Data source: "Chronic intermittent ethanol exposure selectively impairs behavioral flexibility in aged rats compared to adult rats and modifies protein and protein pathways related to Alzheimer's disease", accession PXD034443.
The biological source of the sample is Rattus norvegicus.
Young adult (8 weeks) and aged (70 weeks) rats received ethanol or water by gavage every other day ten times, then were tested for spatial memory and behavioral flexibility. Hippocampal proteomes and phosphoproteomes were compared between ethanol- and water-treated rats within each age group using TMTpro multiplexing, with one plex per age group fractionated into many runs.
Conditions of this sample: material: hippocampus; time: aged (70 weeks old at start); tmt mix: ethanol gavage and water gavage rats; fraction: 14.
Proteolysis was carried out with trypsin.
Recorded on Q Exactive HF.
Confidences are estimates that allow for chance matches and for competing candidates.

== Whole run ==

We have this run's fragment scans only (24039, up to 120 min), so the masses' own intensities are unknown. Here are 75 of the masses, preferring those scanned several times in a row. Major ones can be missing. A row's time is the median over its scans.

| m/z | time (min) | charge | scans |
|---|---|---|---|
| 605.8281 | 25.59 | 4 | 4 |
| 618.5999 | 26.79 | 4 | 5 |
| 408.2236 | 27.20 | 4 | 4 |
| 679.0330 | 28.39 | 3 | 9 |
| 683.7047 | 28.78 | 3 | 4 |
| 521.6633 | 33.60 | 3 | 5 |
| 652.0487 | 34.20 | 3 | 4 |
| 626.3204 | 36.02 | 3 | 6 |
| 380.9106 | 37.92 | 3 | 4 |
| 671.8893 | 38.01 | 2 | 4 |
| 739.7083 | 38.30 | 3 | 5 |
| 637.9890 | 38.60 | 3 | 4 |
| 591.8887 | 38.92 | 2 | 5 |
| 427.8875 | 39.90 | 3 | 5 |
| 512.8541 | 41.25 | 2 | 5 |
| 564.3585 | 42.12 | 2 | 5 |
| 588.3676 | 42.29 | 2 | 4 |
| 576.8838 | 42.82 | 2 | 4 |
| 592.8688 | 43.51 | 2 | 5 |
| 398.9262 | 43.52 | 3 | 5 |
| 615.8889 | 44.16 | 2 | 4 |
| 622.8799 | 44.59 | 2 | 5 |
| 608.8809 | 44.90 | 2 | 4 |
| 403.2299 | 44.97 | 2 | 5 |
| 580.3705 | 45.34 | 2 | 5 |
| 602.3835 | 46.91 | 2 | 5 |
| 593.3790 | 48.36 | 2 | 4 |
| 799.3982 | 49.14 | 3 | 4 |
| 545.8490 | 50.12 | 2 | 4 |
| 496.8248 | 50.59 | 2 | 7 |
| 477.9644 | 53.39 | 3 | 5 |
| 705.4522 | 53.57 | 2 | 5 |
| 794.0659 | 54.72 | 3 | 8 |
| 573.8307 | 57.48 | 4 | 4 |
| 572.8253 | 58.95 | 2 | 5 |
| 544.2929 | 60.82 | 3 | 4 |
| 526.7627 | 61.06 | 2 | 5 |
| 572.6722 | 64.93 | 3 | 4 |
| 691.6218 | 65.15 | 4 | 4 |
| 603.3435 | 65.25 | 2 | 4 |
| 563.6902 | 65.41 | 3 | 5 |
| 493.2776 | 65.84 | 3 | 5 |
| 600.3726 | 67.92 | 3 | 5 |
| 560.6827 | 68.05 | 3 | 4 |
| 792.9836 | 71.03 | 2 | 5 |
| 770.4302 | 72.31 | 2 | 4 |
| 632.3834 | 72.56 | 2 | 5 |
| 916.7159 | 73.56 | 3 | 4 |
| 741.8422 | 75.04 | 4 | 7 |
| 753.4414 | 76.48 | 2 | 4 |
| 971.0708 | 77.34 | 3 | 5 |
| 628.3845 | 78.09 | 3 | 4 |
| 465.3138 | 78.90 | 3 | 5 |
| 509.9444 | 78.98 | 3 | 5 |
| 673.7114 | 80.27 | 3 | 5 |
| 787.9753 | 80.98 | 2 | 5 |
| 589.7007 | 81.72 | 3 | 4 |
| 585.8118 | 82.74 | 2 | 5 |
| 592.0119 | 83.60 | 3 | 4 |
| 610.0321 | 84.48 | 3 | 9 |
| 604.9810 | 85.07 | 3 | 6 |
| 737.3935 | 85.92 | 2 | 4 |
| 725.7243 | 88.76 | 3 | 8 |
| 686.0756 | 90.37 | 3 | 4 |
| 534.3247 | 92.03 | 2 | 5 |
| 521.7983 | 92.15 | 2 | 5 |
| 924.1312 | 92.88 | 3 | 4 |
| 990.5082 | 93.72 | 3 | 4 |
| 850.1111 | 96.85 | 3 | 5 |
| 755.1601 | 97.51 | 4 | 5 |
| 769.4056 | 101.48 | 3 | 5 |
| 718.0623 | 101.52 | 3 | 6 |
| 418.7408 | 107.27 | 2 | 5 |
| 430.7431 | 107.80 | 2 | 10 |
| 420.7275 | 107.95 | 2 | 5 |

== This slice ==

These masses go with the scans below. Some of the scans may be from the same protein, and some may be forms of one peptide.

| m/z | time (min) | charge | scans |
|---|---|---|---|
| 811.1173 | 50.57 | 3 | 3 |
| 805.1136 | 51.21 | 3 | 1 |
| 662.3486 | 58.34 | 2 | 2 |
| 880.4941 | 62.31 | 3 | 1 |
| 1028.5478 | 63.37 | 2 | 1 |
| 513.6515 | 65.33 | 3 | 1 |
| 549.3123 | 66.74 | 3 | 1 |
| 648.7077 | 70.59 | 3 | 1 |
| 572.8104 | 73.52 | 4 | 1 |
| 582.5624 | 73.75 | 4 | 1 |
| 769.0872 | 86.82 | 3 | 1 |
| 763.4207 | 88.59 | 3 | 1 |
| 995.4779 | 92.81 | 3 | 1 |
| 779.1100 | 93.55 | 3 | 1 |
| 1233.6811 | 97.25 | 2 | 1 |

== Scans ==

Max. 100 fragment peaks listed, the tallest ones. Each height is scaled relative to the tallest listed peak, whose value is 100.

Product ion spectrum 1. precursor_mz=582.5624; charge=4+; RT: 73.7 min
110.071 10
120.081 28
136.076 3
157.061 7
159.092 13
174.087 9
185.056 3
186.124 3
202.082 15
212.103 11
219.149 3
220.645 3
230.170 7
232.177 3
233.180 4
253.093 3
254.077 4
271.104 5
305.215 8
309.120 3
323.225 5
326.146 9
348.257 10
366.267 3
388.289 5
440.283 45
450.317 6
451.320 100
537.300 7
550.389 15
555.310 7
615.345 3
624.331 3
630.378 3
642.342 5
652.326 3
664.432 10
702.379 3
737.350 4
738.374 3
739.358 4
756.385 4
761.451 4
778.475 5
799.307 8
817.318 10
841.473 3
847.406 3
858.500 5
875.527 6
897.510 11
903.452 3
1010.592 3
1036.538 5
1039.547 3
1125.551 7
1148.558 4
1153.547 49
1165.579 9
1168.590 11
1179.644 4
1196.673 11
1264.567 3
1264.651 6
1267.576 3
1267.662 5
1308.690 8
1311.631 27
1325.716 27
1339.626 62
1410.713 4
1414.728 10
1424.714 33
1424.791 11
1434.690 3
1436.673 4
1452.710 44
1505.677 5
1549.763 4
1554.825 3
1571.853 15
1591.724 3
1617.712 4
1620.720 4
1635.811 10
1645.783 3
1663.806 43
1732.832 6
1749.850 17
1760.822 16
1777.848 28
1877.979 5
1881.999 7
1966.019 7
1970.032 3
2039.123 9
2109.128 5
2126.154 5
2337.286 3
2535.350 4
Best hit: [TMTpro]-NSSYFVEWIPNNVK[TMTpro] with a sodium ion in place of a proton (+21.982 Da); the site is not settled (0.90)
Source protein: Tubulin beta-2A chain (Tubb2a, P85108) (or a close relative)
Annotated peaks: 451.320 = y1, 1339.626 = b8, 1153.547 = b7, 1452.710 = b9, 1663.806 = b11, 1424.714 = a9, 120.081 = immonium F, 1777.848 = b12, 1311.631 = a8, 1325.716 = y8, 1749.850 = a12, 1760.822 = b12-NH3, 1571.853 = y10, 550.389 = y2, 159.092 = immonium W, 1424.791 = y9, 212.103 = internal PN, 664.432 = y3, 1635.811 = a11, 326.146 = internal PNN, 305.215 = whole tag, 1308.690 = y8-NH3, 1125.551 = a7, 875.527 = y5, 858.500 = y5-NH3, 778.475 = y4, 756.385 = b4, 1549.763 = b10, 739.358 = b4-NH3, 761.451 = y4-NH3, 1645.783 = b11-H2O, 1434.690 = b9-H2O, 1554.825 = y10-NH3, 136.076 = immonium Y, 738.374 = b4-H2O, 903.452 = b5

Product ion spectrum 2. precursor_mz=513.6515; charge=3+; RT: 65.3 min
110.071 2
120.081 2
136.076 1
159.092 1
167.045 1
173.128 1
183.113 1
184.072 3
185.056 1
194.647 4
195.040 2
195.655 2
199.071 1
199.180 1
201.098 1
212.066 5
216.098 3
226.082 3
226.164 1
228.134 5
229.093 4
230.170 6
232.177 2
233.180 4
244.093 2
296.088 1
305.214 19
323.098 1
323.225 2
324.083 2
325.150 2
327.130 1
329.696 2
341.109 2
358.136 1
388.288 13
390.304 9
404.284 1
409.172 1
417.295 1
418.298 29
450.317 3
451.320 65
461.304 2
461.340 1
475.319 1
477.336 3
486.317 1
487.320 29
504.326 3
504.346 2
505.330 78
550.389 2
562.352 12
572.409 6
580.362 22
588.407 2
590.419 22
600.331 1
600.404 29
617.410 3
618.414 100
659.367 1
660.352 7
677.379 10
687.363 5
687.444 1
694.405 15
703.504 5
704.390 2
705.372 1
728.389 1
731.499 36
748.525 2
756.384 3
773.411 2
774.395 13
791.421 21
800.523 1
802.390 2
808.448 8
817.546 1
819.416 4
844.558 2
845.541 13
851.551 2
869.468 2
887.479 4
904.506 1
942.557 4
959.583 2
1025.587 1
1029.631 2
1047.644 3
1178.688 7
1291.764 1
Best hit: [TMTpro]-ISLLNNEK[TMTpro] (0.99)
Source protein: RAB11-binding protein RELCH (Relch, A0A8I5ZRA1)
Annotated peaks: 618.414 = b3, 505.330 = b2, 451.320 = y1, 731.499 = b4, 600.404 = b3-H2O, 418.298 = b1, 487.320 = b2-H2O, 590.419 = a3, 580.362 = y2, 791.421 = y4-NH3, 305.214 = whole tag, 694.405 = y3, 845.541 = b5, 562.352 = y2-H2O, 677.379 = y3-NH3, 390.304 = a1, 808.448 = y4, 703.504 = a4, 228.134 = internal LN, 229.093 = internal NN, 942.557 = b6-NH3, 226.082 = internal NE-H2O, 216.098 = internal NE-CO, 477.336 = a2, 959.583 = b6, 244.093 = internal NE, 358.136 = internal NNE, 904.506 = y5-NH3, 817.546 = a5, 201.098 = internal NN-CO, 226.164 = y1^2+

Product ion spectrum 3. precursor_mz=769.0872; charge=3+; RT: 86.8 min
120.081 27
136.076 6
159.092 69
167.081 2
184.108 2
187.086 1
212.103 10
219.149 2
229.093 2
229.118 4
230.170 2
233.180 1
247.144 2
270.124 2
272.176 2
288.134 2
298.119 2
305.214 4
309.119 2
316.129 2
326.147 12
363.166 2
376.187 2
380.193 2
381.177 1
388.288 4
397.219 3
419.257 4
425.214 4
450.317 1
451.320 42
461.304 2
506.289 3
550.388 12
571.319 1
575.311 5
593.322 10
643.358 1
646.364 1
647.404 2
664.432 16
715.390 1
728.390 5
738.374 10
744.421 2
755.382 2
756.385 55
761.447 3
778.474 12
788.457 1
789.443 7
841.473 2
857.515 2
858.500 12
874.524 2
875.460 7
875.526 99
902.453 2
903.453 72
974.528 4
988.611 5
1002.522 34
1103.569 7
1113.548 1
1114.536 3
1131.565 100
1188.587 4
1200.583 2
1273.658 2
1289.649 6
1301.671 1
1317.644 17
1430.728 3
Relative to scan 1, the neutral mass is about 21.98 Da lighter. Shared peaks include that scan's b4, b5, y1, y2, y3, y4 and y5. Moved by the same mass: scan 1's b7 to 1131.565, b8 to 1317.644, b9 to 1430.728.
Best hit: [TMTpro]-NSSYFVEWIPNNVK[TMTpro] (0.99)
Source protein: Tubulin beta-2A chain (Tubb2a, P85108) (or a close relative)
Annotated peaks: 1131.565 = b7, 875.526 = y5, 903.453 = b5, 159.092 = immonium W, 756.385 = b4, 451.320 = y1, 1002.522 = b6, 120.081 = immonium F, 1317.644 = b8, 664.432 = y3, 550.388 = y2, 858.500 = y5-NH3, 778.474 = y4, 326.147 = internal PNN, 212.103 = internal PN, 738.374 = b4-H2O, 593.322 = b3, 875.460 = a5, 1103.569 = a7, 1289.649 = a8, 136.076 = immonium Y, 728.390 = a4, 988.611 = y6, 575.311 = b3-H2O, 425.214 = internal PNNV, 305.214 = whole tag, 974.528 = a6, 229.118 = internal VE, 419.257 = b1, 761.447 = y4-NH3, 506.289 = b2, 1430.728 = b9, 1114.536 = b7-NH3, 219.149 = internal FV-CO, 298.119 = internal EW-H2O, 184.108 = internal PN-CO, 376.187 = internal FVE, 316.129 = internal EW, 247.144 = internal FV, 229.093 = internal NN, 647.404 = y3-NH3, 288.134 = internal EW-CO, 1113.548 = b7-H2O

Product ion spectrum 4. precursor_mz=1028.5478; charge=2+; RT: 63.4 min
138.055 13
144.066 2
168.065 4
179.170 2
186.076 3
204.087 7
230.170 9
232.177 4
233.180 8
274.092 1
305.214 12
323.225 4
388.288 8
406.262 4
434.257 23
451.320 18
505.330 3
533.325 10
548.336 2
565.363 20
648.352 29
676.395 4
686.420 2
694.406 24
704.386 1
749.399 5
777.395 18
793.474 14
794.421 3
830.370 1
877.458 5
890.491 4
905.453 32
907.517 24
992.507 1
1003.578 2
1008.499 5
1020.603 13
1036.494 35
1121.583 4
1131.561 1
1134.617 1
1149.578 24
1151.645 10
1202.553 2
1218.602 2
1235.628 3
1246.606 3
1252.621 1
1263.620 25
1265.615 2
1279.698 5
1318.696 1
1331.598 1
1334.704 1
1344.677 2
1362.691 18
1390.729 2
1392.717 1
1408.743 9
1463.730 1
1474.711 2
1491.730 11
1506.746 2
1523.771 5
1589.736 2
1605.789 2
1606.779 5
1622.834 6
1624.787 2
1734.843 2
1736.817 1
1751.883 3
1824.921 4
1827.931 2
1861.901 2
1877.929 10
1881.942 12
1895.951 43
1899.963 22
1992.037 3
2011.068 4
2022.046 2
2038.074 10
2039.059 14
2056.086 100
Best hit: [TMTpro]-EVDEQMLNVQ[Deamidated]NK[TMTpro] (0.99)
Source protein: Tubulin beta-2A chain (Tubb2a, P85108) (or a close relative)
Annotated peaks: 2056.086 = precursor, 1036.494 = b6, 905.453 = b5, 648.352 = b3, 1263.620 = b8, 694.406 = y3, 907.517 = y5, 1149.578 = b7, 434.257 = b1, 565.363 = y2, 451.320 = y1, 777.395 = b4, 1362.691 = b9, 793.474 = y4, 1020.603 = y6, 305.214 = whole tag, 1491.730 = b10, 533.325 = b2, 1151.645 = y7, 1408.743 = y9, 1622.834 = y11, 877.458 = a5, 1523.771 = y10, 1008.499 = a6, 1279.698 = y8, 749.399 = a4, 406.262 = a1, 1121.583 = a7, 676.395 = y3-H2O, 890.491 = y5-NH3, 1235.628 = a8, 505.330 = a2, 1390.729 = y9-H2O, 1474.711 = b10-NH3, 1003.578 = y6-NH3, 1344.677 = b9-H2O, 1506.746 = y10-NH3, 548.336 = y2-NH3, 1131.561 = b7-H2O, 1134.617 = y7-NH3, 1463.730 = a10

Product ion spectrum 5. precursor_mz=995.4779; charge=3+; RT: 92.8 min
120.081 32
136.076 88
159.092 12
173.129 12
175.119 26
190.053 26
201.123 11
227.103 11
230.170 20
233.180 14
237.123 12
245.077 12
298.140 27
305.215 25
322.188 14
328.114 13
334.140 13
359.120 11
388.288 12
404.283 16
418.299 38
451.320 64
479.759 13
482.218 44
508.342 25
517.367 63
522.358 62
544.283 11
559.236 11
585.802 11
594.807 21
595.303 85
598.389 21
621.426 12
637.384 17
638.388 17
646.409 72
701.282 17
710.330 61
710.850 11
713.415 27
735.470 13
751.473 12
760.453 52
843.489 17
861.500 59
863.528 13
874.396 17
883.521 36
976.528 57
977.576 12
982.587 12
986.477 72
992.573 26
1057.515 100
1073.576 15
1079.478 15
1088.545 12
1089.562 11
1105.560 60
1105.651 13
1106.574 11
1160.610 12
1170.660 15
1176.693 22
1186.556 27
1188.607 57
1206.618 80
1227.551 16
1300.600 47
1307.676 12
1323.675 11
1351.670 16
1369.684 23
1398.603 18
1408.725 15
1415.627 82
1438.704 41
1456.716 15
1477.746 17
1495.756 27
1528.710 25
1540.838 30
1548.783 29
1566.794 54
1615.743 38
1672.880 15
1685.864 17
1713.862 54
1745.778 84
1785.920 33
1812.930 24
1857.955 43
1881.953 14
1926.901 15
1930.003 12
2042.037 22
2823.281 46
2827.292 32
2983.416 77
Best hit: [TMTpro]-LVENTDETYSIDNEALYDIC[Carbamidomethyl]FR (0.99)
Source protein: Tubulin beta-2A chain (Tubb2a, P85108)
Annotated peaks: 1057.515 = y8, 136.076 = immonium Y, 595.303 = y4, 1415.627 = y11, 1206.618 = b8, 986.477 = y7, 646.409 = b3, 517.367 = b2, 710.330 = y5, 861.500 = b5, 976.528 = b6, 1188.607 = b8-H2O, 760.453 = b4, 1300.600 = y10, 482.218 = y3, 1438.704 = b10-H2O, 418.299 = b1, 1615.743 = y13, 120.081 = immonium F, 1186.556 = y9, 175.119 = y1, 305.215 = whole tag, 1528.710 = y12, 1369.684 = b9, 1398.603 = y11-NH3, 843.489 = b5-H2O, 1351.670 = b9-H2O, 1456.716 = b10, 322.188 = y2, 173.129 = internal SI-CO, 245.077 = internal DE, 1088.545 = b7-NH3, 359.120 = internal DNE, 201.123 = internal SI

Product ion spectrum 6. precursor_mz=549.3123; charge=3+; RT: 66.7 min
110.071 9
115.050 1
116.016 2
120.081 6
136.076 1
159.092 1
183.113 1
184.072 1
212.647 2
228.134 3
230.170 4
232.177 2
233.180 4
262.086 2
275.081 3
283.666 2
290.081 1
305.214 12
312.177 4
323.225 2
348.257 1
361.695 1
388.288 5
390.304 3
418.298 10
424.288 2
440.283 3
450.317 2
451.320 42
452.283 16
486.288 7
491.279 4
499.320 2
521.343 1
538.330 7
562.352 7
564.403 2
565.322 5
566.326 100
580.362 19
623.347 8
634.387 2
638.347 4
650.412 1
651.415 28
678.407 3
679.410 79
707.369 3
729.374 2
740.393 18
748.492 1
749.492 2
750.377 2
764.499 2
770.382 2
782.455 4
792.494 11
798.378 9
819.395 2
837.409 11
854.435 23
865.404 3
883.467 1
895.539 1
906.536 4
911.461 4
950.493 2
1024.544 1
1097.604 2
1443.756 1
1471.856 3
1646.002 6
Best hit: [TMTpro]-FNIINC[Carbamidomethyl]EK[TMTpro] (0.99)
Source protein: Cytosolic carboxypeptidase 1 (Agtpbp1, A6KAI4)
Annotated peaks: 566.326 = b2, 679.410 = b3, 451.320 = y1, 651.415 = a3, 854.435 = y4, 580.362 = y2, 740.393 = y3, 452.283 = b1, 305.214 = whole tag, 792.494 = b4, 837.409 = y4-NH3, 538.330 = a2, 562.352 = y2-H2O, 120.081 = immonium F, 906.536 = b5, 275.081 = internal NC[Carbamidomethyl], 228.134 = internal NI, 764.499 = a4, 424.288 = a1, 262.086 = internal C[Carbamidomethyl]E-CO, 950.493 = y5-NH3, 361.695 = y3-H2O^2+, 290.081 = internal C[Carbamidomethyl]E

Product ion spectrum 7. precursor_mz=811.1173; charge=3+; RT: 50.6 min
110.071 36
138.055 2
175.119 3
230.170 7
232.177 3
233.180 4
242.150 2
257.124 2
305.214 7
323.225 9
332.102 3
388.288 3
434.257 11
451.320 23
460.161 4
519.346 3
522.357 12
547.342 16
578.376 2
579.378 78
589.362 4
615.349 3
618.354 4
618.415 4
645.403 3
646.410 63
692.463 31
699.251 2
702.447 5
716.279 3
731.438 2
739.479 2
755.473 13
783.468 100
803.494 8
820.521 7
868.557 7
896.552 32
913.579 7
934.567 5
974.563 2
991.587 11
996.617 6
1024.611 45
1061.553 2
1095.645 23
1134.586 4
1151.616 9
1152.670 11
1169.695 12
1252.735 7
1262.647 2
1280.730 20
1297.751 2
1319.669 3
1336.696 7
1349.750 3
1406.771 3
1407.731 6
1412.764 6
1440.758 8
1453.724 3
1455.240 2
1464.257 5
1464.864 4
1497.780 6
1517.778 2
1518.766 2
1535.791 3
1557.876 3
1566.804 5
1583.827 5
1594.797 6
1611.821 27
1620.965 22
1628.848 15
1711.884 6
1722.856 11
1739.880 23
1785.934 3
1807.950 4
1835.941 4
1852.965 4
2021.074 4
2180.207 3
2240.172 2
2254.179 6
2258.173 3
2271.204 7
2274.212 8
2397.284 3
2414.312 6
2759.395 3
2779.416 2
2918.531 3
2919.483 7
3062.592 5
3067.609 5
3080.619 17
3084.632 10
Best hit: [TMTpro]-EIVHIQAGQC[Carbamidomethyl]GNQIGAK[TMTpro] (0.50); [TMTpro]-EIVHLQAGQC[Carbamidomethyl]GNQIGAK[TMTpro] (0.50)
Source protein: Tubulin beta-2A chain (Tubb2a, P85108) (or a close relative)
Annotated peaks, taking the likeliest candidate: 783.468 = b4, 579.378 = y3, 646.410 = b3, 1024.611 = b6, 110.071 = immonium H, 896.552 = b5, 692.463 = y4, 1611.821 = b12, 1095.645 = b7, 1739.880 = b13, 451.320 = y1, 1280.730 = b9, 547.342 = b2, 755.473 = a4, 522.357 = y2, 991.587 = y7, 1152.670 = b8, 434.257 = b1, 1722.856 = b13-NH3, 1151.616 = y8, 803.494 = y5-NH3, 1440.758 = b10, 820.521 = y5, 1336.696 = y10, 305.214 = whole tag, 868.557 = a5, 1252.735 = a9, 996.617 = a6, 1407.731 = y11, 1711.884 = a13, 1412.764 = a10, 1594.797 = b12-NH3, 1497.780 = b11, 934.567 = y6, 1583.827 = a12, 618.415 = a3, 1835.941 = b14-NH3, 1134.586 = y8-NH3, 460.161 = internal QC[Carbamidomethyl]GN, 1852.965 = b14, 1535.791 = y12, 519.346 = a2, 1785.934 = y14, 1319.669 = y10-NH3, 332.102 = internal C[Carbamidomethyl]GN, 974.563 = y7-NH3, 1518.766 = y12-NH3, 242.150 = internal IQ, 1262.647 = y9-NH3, 257.124 = internal QAG

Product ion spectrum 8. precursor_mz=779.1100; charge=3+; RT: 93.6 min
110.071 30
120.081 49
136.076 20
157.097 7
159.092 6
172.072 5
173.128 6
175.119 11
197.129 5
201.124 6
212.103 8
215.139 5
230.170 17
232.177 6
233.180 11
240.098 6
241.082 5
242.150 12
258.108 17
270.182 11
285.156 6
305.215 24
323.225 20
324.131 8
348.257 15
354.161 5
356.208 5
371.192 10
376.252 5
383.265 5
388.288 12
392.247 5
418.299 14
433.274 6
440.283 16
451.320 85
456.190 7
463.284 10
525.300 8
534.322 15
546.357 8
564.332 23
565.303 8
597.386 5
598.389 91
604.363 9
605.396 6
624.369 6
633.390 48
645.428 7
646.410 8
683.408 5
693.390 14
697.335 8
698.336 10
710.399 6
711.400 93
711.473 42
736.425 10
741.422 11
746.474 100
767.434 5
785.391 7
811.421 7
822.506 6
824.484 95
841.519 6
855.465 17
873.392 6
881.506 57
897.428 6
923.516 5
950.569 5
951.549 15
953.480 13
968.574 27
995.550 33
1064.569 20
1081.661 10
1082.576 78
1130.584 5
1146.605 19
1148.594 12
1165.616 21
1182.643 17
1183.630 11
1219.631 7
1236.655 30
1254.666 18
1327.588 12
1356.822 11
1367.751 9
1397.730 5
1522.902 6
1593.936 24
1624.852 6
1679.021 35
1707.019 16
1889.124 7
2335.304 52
Best hit: [TMTpro]-SATFIGNSTAIQELFK[TMTpro] (0.99)
Source protein: Tubulin beta-2A chain (Tubb2a, P85108) (or a close relative)
Annotated peaks: 824.484 = b5, 711.400 = b4, 598.389 = y2, 451.320 = y1, 1082.576 = b8, 881.506 = b6, 2335.304 = precursor, 120.081 = immonium F, 711.473 = y3, 995.550 = b7, 1236.655 = b10-H2O, 968.574 = y5, 305.215 = whole tag, 564.332 = b3, 1165.616 = b9-H2O, 1064.569 = b8-H2O, 1254.666 = b10, 258.108 = internal QE, 951.549 = y5-NH3, 693.390 = b4-H2O, 242.150 = internal IQ, 1183.630 = b9, 371.192 = internal IQE, 1081.661 = y6, 463.284 = b2, 1367.751 = b11, 822.506 = y4-H2O, 240.098 = internal QE-H2O, 285.156 = internal IGN, 1624.852 = b13, 683.408 = a4, 950.569 = y5-H2O, 392.247 = b1, 172.072 = internal GN

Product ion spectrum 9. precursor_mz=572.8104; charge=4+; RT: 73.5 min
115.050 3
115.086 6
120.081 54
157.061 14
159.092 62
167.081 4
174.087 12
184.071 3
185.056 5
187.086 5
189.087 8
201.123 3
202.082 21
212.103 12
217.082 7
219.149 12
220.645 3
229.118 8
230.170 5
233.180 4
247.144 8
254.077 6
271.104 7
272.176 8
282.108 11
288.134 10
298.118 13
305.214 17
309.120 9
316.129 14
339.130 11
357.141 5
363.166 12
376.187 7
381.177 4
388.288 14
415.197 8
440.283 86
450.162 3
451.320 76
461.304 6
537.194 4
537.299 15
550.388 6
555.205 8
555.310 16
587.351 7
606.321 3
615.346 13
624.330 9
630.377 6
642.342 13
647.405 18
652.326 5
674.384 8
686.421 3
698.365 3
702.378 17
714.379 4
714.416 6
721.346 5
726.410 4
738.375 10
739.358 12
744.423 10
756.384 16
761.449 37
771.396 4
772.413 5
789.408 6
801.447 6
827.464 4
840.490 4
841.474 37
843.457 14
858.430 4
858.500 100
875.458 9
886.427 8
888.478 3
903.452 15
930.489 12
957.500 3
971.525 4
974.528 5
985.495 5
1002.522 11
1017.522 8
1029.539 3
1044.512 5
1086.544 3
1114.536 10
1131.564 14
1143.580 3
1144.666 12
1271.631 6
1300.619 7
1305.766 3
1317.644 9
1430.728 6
Compared with scan 3, this peptide measures about 17.03 Da lighter. The peaks in common include scan 3's b4, b5, b6, b7, b8, b9, y1 and y2. Shifted by that mass: scan 3's y3 to 647.405, y4 to 761.449, y5 to 858.500.
Best hit: [TMTpro]-NSSYFVEWIPNN[Ammonia-loss]VK[TMTpro] (0.75)
Source protein: Tubulin beta-2A chain (Tubb2a, P85108) (or a close relative), if the peptide is right
Annotated peaks: 858.500 = y5, 451.320 = y1, 159.092 = immonium W, 120.081 = immonium F, 761.449 = y4, 841.474 = y5-NH3, 647.405 = y3, 305.214 = whole tag, 756.384 = b4, 903.452 = b5, 316.129 = internal EW, 1131.564 = b7, 298.118 = internal EW-H2O, 212.103 = internal PN, 219.149 = internal FV-CO, 739.358 = b4-NH3, 1002.522 = b6, 288.134 = internal EW-CO, 738.375 = b4-H2O, 1114.536 = b7-NH3, 744.423 = y4-NH3, 309.120 = internal PNN[Ammonia-loss], 875.458 = a5, 1317.644 = b8, 886.427 = b5-NH3, 229.118 = internal VE, 415.197 = internal VEW, 247.144 = internal FV, 376.187 = internal FVE, 1300.619 = b8-NH3, 1430.728 = b9, 630.377 = y3-NH3, 550.388 = y2, 974.528 = a6, 985.495 = b6-NH3, 201.123 = internal VE-CO

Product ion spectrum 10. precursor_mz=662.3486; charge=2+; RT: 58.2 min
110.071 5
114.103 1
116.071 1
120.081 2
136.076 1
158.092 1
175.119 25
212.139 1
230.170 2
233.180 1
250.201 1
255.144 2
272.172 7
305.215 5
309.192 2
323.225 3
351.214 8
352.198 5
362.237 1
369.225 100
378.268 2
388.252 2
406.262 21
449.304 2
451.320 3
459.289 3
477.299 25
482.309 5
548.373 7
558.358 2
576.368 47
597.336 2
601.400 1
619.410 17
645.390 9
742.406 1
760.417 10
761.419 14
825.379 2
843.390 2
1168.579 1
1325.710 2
Best hit: [TMTpro]-TAVC[Trioxidation]DIPPR (0.90)
Source protein: Tubulin beta-2A chain (Tubb2a, P85108) (or a close relative)
Annotated peaks: 369.225 = y3, 576.368 = b3, 175.119 = y1, 477.299 = b2, 406.262 = b1, 351.214 = y3-H2O, 548.373 = a3, 272.172 = y2, 482.309 = y4, 352.198 = y3-NH3, 305.215 = whole tag, 459.289 = b2-H2O, 255.144 = y2-NH3, 558.358 = b3-H2O, 597.336 = y5, 449.304 = a2, 378.268 = a1, 158.092 = y1-NH3

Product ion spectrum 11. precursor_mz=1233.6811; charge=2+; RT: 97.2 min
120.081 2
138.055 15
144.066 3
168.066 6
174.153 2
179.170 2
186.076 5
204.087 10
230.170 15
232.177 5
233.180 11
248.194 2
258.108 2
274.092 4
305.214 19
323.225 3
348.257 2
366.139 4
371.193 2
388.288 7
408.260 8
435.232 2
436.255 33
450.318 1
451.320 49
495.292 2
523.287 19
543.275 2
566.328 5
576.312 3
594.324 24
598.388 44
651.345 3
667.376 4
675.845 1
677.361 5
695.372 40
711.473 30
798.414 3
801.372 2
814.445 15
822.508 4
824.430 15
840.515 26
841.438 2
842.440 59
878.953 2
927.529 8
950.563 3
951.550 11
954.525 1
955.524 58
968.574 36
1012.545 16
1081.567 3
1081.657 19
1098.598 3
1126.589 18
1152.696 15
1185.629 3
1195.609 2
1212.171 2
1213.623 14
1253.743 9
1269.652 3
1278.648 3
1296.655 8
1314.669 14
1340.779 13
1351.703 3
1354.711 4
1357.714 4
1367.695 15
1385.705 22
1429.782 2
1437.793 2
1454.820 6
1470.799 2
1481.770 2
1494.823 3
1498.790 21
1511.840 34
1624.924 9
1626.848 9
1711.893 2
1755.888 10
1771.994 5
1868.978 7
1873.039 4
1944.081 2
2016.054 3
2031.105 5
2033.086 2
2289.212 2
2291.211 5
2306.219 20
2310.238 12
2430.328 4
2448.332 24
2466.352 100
Against scan 8, this peptide measures about 131.04 Da heavier. The peaks in common include scan 8's y1, y2, y3, y5 and y6. Shifted by that mass: scan 8's b1 to 523.287 (b2 here), b2 to 594.324 (b3 here), b3 to 695.372 (b4 here), b4 to 842.440 (b5 here), b5 to 955.524 (b6 here).
Best hit: [TMTpro]-MSATFIGNSTAIQELFK[TMTpro] (0.99)
Source protein: Tubulin beta-2A chain (Tubb2a, P85108) (or a close relative)
Annotated peaks: 2466.352 = precursor, 842.440 = b5, 955.524 = b6, 451.320 = y1, 598.388 = y2, 695.372 = b4, 968.574 = y5, 1511.840 = y11, 436.255 = b1, 711.473 = y3, 840.515 = y4, 594.324 = b3, 1385.705 = b11, 1498.790 = b12, 523.287 = b2, 305.214 = whole tag, 1081.657 = y6, 1126.589 = b8, 1012.545 = b7, 824.430 = b5-H2O, 1152.696 = y7, 814.445 = a5, 1367.695 = b11-H2O, 1213.623 = b9, 1314.669 = b10, 1340.779 = y9, 951.550 = y5-NH3, 1755.888 = b14, 1624.924 = y12, 1626.848 = b13, 1253.743 = y8, 408.260 = a1, 1296.655 = b10-H2O, 927.529 = a6, 1868.978 = b15, 1454.820 = y10, 2031.105 = y16, 677.361 = b4-H2O, 566.328 = a3, 1771.994 = y13, 667.376 = a4, 1873.039 = y14, 822.508 = y4-H2O, 1357.714 = a11, 1098.598 = a8, 2016.054 = b16, 1185.629 = a9, 576.312 = b3-H2O, 950.563 = y5-H2O, 1494.823 = y11-NH3, 1944.081 = y15, 1195.609 = b9-H2O, 371.193 = internal IQE, 1470.799 = a12, 258.108 = internal QE, 1481.770 = b12-NH3, 120.081 = immonium F, 1437.793 = y10-NH3, 495.292 = a2

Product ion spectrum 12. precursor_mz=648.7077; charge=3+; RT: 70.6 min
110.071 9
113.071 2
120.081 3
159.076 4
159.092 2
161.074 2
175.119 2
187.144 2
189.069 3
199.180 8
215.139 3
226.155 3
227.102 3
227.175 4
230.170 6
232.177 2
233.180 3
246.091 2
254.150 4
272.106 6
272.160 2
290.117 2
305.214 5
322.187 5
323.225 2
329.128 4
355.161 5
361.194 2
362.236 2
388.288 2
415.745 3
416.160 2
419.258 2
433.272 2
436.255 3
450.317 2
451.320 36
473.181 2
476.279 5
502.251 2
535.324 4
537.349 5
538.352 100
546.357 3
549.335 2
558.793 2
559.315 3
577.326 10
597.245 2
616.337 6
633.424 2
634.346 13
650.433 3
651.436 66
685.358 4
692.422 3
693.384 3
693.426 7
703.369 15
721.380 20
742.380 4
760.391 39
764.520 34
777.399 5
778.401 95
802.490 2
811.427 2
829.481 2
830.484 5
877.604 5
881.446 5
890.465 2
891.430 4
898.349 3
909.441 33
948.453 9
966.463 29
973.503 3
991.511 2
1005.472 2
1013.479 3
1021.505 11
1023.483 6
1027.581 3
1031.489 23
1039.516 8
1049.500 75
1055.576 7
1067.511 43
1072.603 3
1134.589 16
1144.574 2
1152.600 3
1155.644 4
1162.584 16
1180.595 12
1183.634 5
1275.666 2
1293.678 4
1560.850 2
Best hit: [TMTpro]-GGGTGSGMGTLLISK[TMTpro] (0.99)
Source protein: Tubulin beta-2A chain (Tubb2a, P85108) (or a close relative)
Annotated peaks: 538.352 = y2, 778.401 = b7, 1049.500 = b10-H2O, 651.436 = y3, 1067.511 = b10, 760.391 = b7-H2O, 451.320 = y1, 764.520 = y4, 909.441 = b8, 966.463 = b9, 721.380 = b6, 1162.584 = b11-H2O, 703.369 = b6-H2O, 634.346 = b5, 1180.595 = b11, 577.326 = b4, 948.453 = b9-H2O, 1039.516 = a10, 199.180 = internal LL-CO, 272.106 = internal MGT-H2O, 616.337 = b5-H2O, 881.446 = a8, 877.604 = y5, 476.279 = b3, 305.214 = whole tag, 159.076 = internal GT, 227.175 = internal LL, 254.150 = internal GTL-H2O, 1293.678 = b12, 891.430 = b8-H2O, 693.384 = a6, 1152.600 = a11, 189.069 = internal GM, 215.139 = internal TL, 559.315 = b4-H2O, 419.258 = b2, 187.144 = internal TL-CO, 362.236 = b1, 549.335 = a4, 633.424 = y3-H2O, 272.160 = internal GTL, 290.117 = internal MGT, 161.074 = internal GM-CO, 1275.666 = b12-H2O, 246.091 = internal GMG

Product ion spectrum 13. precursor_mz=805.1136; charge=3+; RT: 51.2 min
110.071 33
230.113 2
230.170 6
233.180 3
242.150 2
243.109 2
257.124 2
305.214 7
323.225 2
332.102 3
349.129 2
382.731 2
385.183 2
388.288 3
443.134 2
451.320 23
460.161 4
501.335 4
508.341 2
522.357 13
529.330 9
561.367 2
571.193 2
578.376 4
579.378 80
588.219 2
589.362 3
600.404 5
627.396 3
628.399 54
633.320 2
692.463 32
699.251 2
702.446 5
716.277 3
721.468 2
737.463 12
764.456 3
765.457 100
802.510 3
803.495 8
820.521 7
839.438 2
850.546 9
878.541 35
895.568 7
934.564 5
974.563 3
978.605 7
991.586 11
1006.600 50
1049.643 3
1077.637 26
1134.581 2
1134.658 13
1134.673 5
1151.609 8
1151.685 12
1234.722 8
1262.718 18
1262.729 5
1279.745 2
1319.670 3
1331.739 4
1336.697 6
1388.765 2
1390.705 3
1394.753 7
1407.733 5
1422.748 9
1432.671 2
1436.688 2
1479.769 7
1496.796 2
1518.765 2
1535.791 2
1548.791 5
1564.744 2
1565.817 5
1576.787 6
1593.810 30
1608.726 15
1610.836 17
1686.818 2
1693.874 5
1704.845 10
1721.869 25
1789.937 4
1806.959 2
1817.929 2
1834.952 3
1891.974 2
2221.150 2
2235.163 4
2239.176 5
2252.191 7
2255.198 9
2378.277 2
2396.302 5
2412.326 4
Best hit: [TMTpro]-E[Dehydrated]IVHIQAGQC[Carbamidomethyl]GNQIGAK[TMTpro] (0.45); [TMTpro]-E[Dehydrated]IVHLQAGQC[Carbamidomethyl]GNQIGAK[TMTpro] (0.45)
Source protein: Tubulin beta-2A chain (Tubb2a, P85108) (or a close relative)
Annotated peaks, taking the likeliest candidate: 765.457 = b4, 579.378 = y3, 628.399 = b3, 1006.600 = b6, 878.541 = b5, 110.071 = immonium H, 692.463 = y4, 1593.810 = b12, 1077.637 = b7, 1721.869 = b13, 451.320 = y1, 1262.718 = b9, 1134.658 = b8, 522.357 = y2, 737.463 = a4, 991.586 = y7, 1704.845 = b13-NH3, 529.330 = b2, 850.546 = a5, 1422.748 = b10, 1151.609 = y8, 803.495 = y5-NH3, 1234.722 = a9, 820.521 = y5, 1394.753 = a10, 1479.769 = b11, 978.605 = a6, 305.214 = whole tag, 1336.697 = y10, 1576.787 = b12-NH3, 1693.874 = a13, 600.404 = a3, 1565.817 = a12, 934.564 = y6, 1407.733 = y11, 501.335 = a2, 460.161 = internal QC[Carbamidomethyl]GN, 1834.952 = b14, 1390.705 = y11-NH3, 332.102 = internal C[Carbamidomethyl]GN, 1049.643 = a7, 974.563 = y7-NH3, 1319.670 = y10-NH3, 1817.929 = b14-NH3, 242.150 = internal IQ, 257.124 = internal QAG, 1518.765 = y12-NH3, 1806.959 = a14, 1134.581 = y8-NH3, 1535.791 = y12, 243.109 = internal NQ, 561.367 = y3-H2O, 385.183 = internal QAGQ, 1891.974 = b15

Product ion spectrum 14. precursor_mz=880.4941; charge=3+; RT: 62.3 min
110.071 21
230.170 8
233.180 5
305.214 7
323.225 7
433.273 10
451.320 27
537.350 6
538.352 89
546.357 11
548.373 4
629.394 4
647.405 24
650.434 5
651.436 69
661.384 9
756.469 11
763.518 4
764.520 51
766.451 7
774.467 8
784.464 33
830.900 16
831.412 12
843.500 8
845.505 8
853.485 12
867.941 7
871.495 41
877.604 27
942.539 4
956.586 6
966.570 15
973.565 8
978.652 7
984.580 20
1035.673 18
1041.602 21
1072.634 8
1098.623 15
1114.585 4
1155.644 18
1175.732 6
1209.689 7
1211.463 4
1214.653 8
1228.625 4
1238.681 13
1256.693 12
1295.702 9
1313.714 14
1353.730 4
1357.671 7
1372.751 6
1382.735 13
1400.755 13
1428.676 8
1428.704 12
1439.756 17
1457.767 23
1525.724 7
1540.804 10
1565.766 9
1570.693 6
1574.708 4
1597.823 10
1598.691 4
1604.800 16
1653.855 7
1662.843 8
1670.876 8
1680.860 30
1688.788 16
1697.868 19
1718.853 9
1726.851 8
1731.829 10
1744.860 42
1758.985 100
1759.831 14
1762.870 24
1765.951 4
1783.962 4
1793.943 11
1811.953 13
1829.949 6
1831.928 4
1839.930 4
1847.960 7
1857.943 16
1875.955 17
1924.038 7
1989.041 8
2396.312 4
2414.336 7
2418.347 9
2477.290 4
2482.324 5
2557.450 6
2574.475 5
Relative to scan 12, the neutral mass is about 695.36 Da heavier. The peaks in common include that scan's y1, y2, y3, y4 and y5. Shifted by that mass: that scan's b8 to 1604.800 (b14 here), b10 to 1762.870 (b16 here), b11 to 1875.955 (b17 here), b12 to 1989.041 (b18 here).
Best hit: [TMTpro]-QLTHSLGGGTGSGM[Oxidation]GTLLISK[TMTpro] (0.99)
Source protein: Tubulin beta-2A chain (Tubb2a, P85108) (or a close relative)
Annotated peaks: 538.352 = y2, 651.436 = y3, 764.520 = y4, 1744.860 = b16-H2O, 871.495 = b5, 784.464 = b4, 877.604 = y5, 451.320 = y1, 1762.870 = b16, 647.405 = b3, 1457.767 = b13, 110.071 = immonium H, 1041.602 = b7, 984.580 = b6, 1035.673 = y7, 1155.644 = b9, 1875.955 = b17, 1439.756 = b13-H2O, 1857.943 = b17-H2O, 1604.800 = b14, 1098.623 = b8, 966.570 = b6-H2O, 1313.714 = b11, 1811.953 = b17-CH4SO, 1238.681 = b10-H2O, 1400.755 = b12, 1382.735 = b12-H2O, 831.412 = b15^2+, 1256.693 = b10, 853.485 = b5-H2O, 756.469 = a4, 546.357 = b2, 433.273 = b1, 1597.823 = b15-CH4SO, 1540.804 = b14-CH4SO, 1295.702 = b11-H2O, 843.500 = a5, 1989.041 = b18, 1847.960 = a17, 766.451 = b4-H2O, 978.652 = y6, 305.214 = whole tag, 956.586 = a6, 1372.751 = a12, 1175.732 = y9-CH4SO, 629.394 = b3-H2O

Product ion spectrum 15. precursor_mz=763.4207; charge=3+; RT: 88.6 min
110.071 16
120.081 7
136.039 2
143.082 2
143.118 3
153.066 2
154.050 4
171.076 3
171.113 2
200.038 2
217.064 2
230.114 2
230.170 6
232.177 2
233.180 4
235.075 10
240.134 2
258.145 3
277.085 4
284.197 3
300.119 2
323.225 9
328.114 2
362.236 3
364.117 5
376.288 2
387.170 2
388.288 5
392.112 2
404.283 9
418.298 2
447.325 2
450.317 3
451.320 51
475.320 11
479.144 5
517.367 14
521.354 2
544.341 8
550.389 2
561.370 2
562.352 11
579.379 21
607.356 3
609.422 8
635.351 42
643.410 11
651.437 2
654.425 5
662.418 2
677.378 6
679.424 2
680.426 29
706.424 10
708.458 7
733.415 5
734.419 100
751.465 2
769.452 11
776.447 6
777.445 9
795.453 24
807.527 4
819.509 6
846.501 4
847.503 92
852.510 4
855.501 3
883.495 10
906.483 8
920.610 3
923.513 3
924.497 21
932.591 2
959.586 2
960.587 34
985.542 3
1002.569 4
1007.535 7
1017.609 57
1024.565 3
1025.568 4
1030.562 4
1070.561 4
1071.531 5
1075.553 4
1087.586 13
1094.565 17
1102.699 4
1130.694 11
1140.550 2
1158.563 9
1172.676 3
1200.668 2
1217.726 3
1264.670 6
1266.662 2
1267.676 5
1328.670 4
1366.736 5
Best hit: [TMTpro]-GIC[Carbamidomethyl]VLLGISM[Oxidation]EDTQK[TMTpro] (0.99)
Source protein: D-aminoacyl-tRNA deacylase (Dtd1, B0K014)
Annotated peaks: 734.419 = b4, 847.503 = b5, 1017.609 = b7, 451.320 = y1, 635.351 = b3, 960.587 = b6, 680.426 = y3, 795.453 = y4, 579.379 = y2, 924.497 = y5, 1094.565 = y7-CH4SO, 1130.694 = b8, 475.320 = b2, 562.352 = y2-NH3, 706.424 = a4, 235.075 = internal SM[Oxidation], 1158.563 = y7, 777.445 = y4-H2O, 906.483 = y5-H2O, 1007.535 = y6-CH4SO, 819.509 = a5, 1264.670 = y9-CH4SO, 479.144 = internal SM[Oxidation]ED, 364.117 = internal SM[Oxidation]E, 1071.531 = y6, 277.085 = internal M[Oxidation]E, 1328.670 = y9, 1102.699 = a8, 143.118 = internal LG-CO, 284.197 = internal LLG, 362.236 = b1, 1217.726 = b9, 607.356 = a3, 258.145 = internal GIS, 932.591 = a6, 1140.550 = y7-H2O, 240.134 = internal GIS-H2O, 392.112 = internal M[Oxidation]ED, 171.113 = internal LG, 230.114 = internal TQ, 561.370 = y2-H2O, 662.418 = y3-H2O, 447.325 = a2, 217.064 = internal SM[Oxidation]-H2O
Probable co-eluting peptide: [TMTpro]-LGSDVFTQNVIVGTVK[TMTpro], 3+, precursor 762.45. Ions: 550.389 = y2, 651.437 = y3, 677.378 = b4, 708.458 = y4, 776.447 = b5, 807.527 = y5, 920.610 = y6, 923.513 = b6, 1024.565 = b7, 1266.662 = b9

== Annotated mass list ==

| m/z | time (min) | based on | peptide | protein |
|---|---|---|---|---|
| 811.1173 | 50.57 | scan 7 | [TMTpro]-EIVHIQAGQC[Carbamidomethyl]GNQIGAK[TMTpro] (I or L uncertain) | Tubb2a (or a close relative) |
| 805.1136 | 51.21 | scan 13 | [TMTpro]-E[Dehydrated]IVHIQAGQC[Carbamidomethyl]GNQIGAK[TMTpro] (I or L uncertain) | Tubb2a (or a close relative) |
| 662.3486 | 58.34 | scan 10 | [TMTpro]-TAVC[Trioxidation]DIPPR | Tubb2a (or a close relative) |
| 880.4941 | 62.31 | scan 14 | [TMTpro]-QLTHSLGGGTGSGM[Oxidation]GTLLISK[TMTpro] | Tubb2a (or a close relative) |
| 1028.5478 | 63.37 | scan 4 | [TMTpro]-EVDEQMLNVQ[Deamidated]NK[TMTpro] | Tubb2a (or a close relative) |
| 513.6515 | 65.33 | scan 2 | [TMTpro]-ISLLNNEK[TMTpro] | Relch |
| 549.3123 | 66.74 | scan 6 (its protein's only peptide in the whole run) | [TMTpro]-FNIINC[Carbamidomethyl]EK[TMTpro] | Agtpbp1 (rests on one peptide) |
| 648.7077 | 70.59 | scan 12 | [TMTpro]-GGGTGSGMGTLLISK[TMTpro] | Tubb2a (or a close relative) |
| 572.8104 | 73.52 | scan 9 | [TMTpro]-NSSYFVEWIPNN[Ammonia-loss]VK[TMTpro] (uncertain) | Tubb2a (or a close relative), if the peptide is right |
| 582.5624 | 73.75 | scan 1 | [TMTpro]-NSSYFVEWIPNNVK[TMTpro] and a sodium ion in place of a proton (+21.982 Da), position not fixed by the fragments | Tubb2a (or a close relative) |
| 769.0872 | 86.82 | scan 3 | [TMTpro]-NSSYFVEWIPNNVK[TMTpro] | Tubb2a (or a close relative) |
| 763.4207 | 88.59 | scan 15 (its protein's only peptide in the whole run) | [TMTpro]-GIC[Carbamidomethyl]VLLGISM[Oxidation]EDTQK[TMTpro] | Dtd1 (rests on one peptide) |
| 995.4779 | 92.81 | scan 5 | [TMTpro]-LVENTDETYSIDNEALYDIC[Carbamidomethyl]FR | Tubb2a |
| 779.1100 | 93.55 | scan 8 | [TMTpro]-SATFIGNSTAIQELFK[TMTpro] | Tubb2a (or a close relative) |
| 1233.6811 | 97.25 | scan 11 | [TMTpro]-MSATFIGNSTAIQELFK[TMTpro] | Tubb2a (or a close relative) |

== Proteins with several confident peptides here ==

- Scans 1, 3, 4, 5, 7, 8, 10, 11, 12, 13 and 14: 9 peptides of Tubulin beta-2A chain (Tubb2a, P85108). These scans cover residues 3-19, 134-154, 192-213, 325-359 and 363-379 of its 445 residues. 8 of the peptides could also come from a close relative. Scan 9 may belong here too.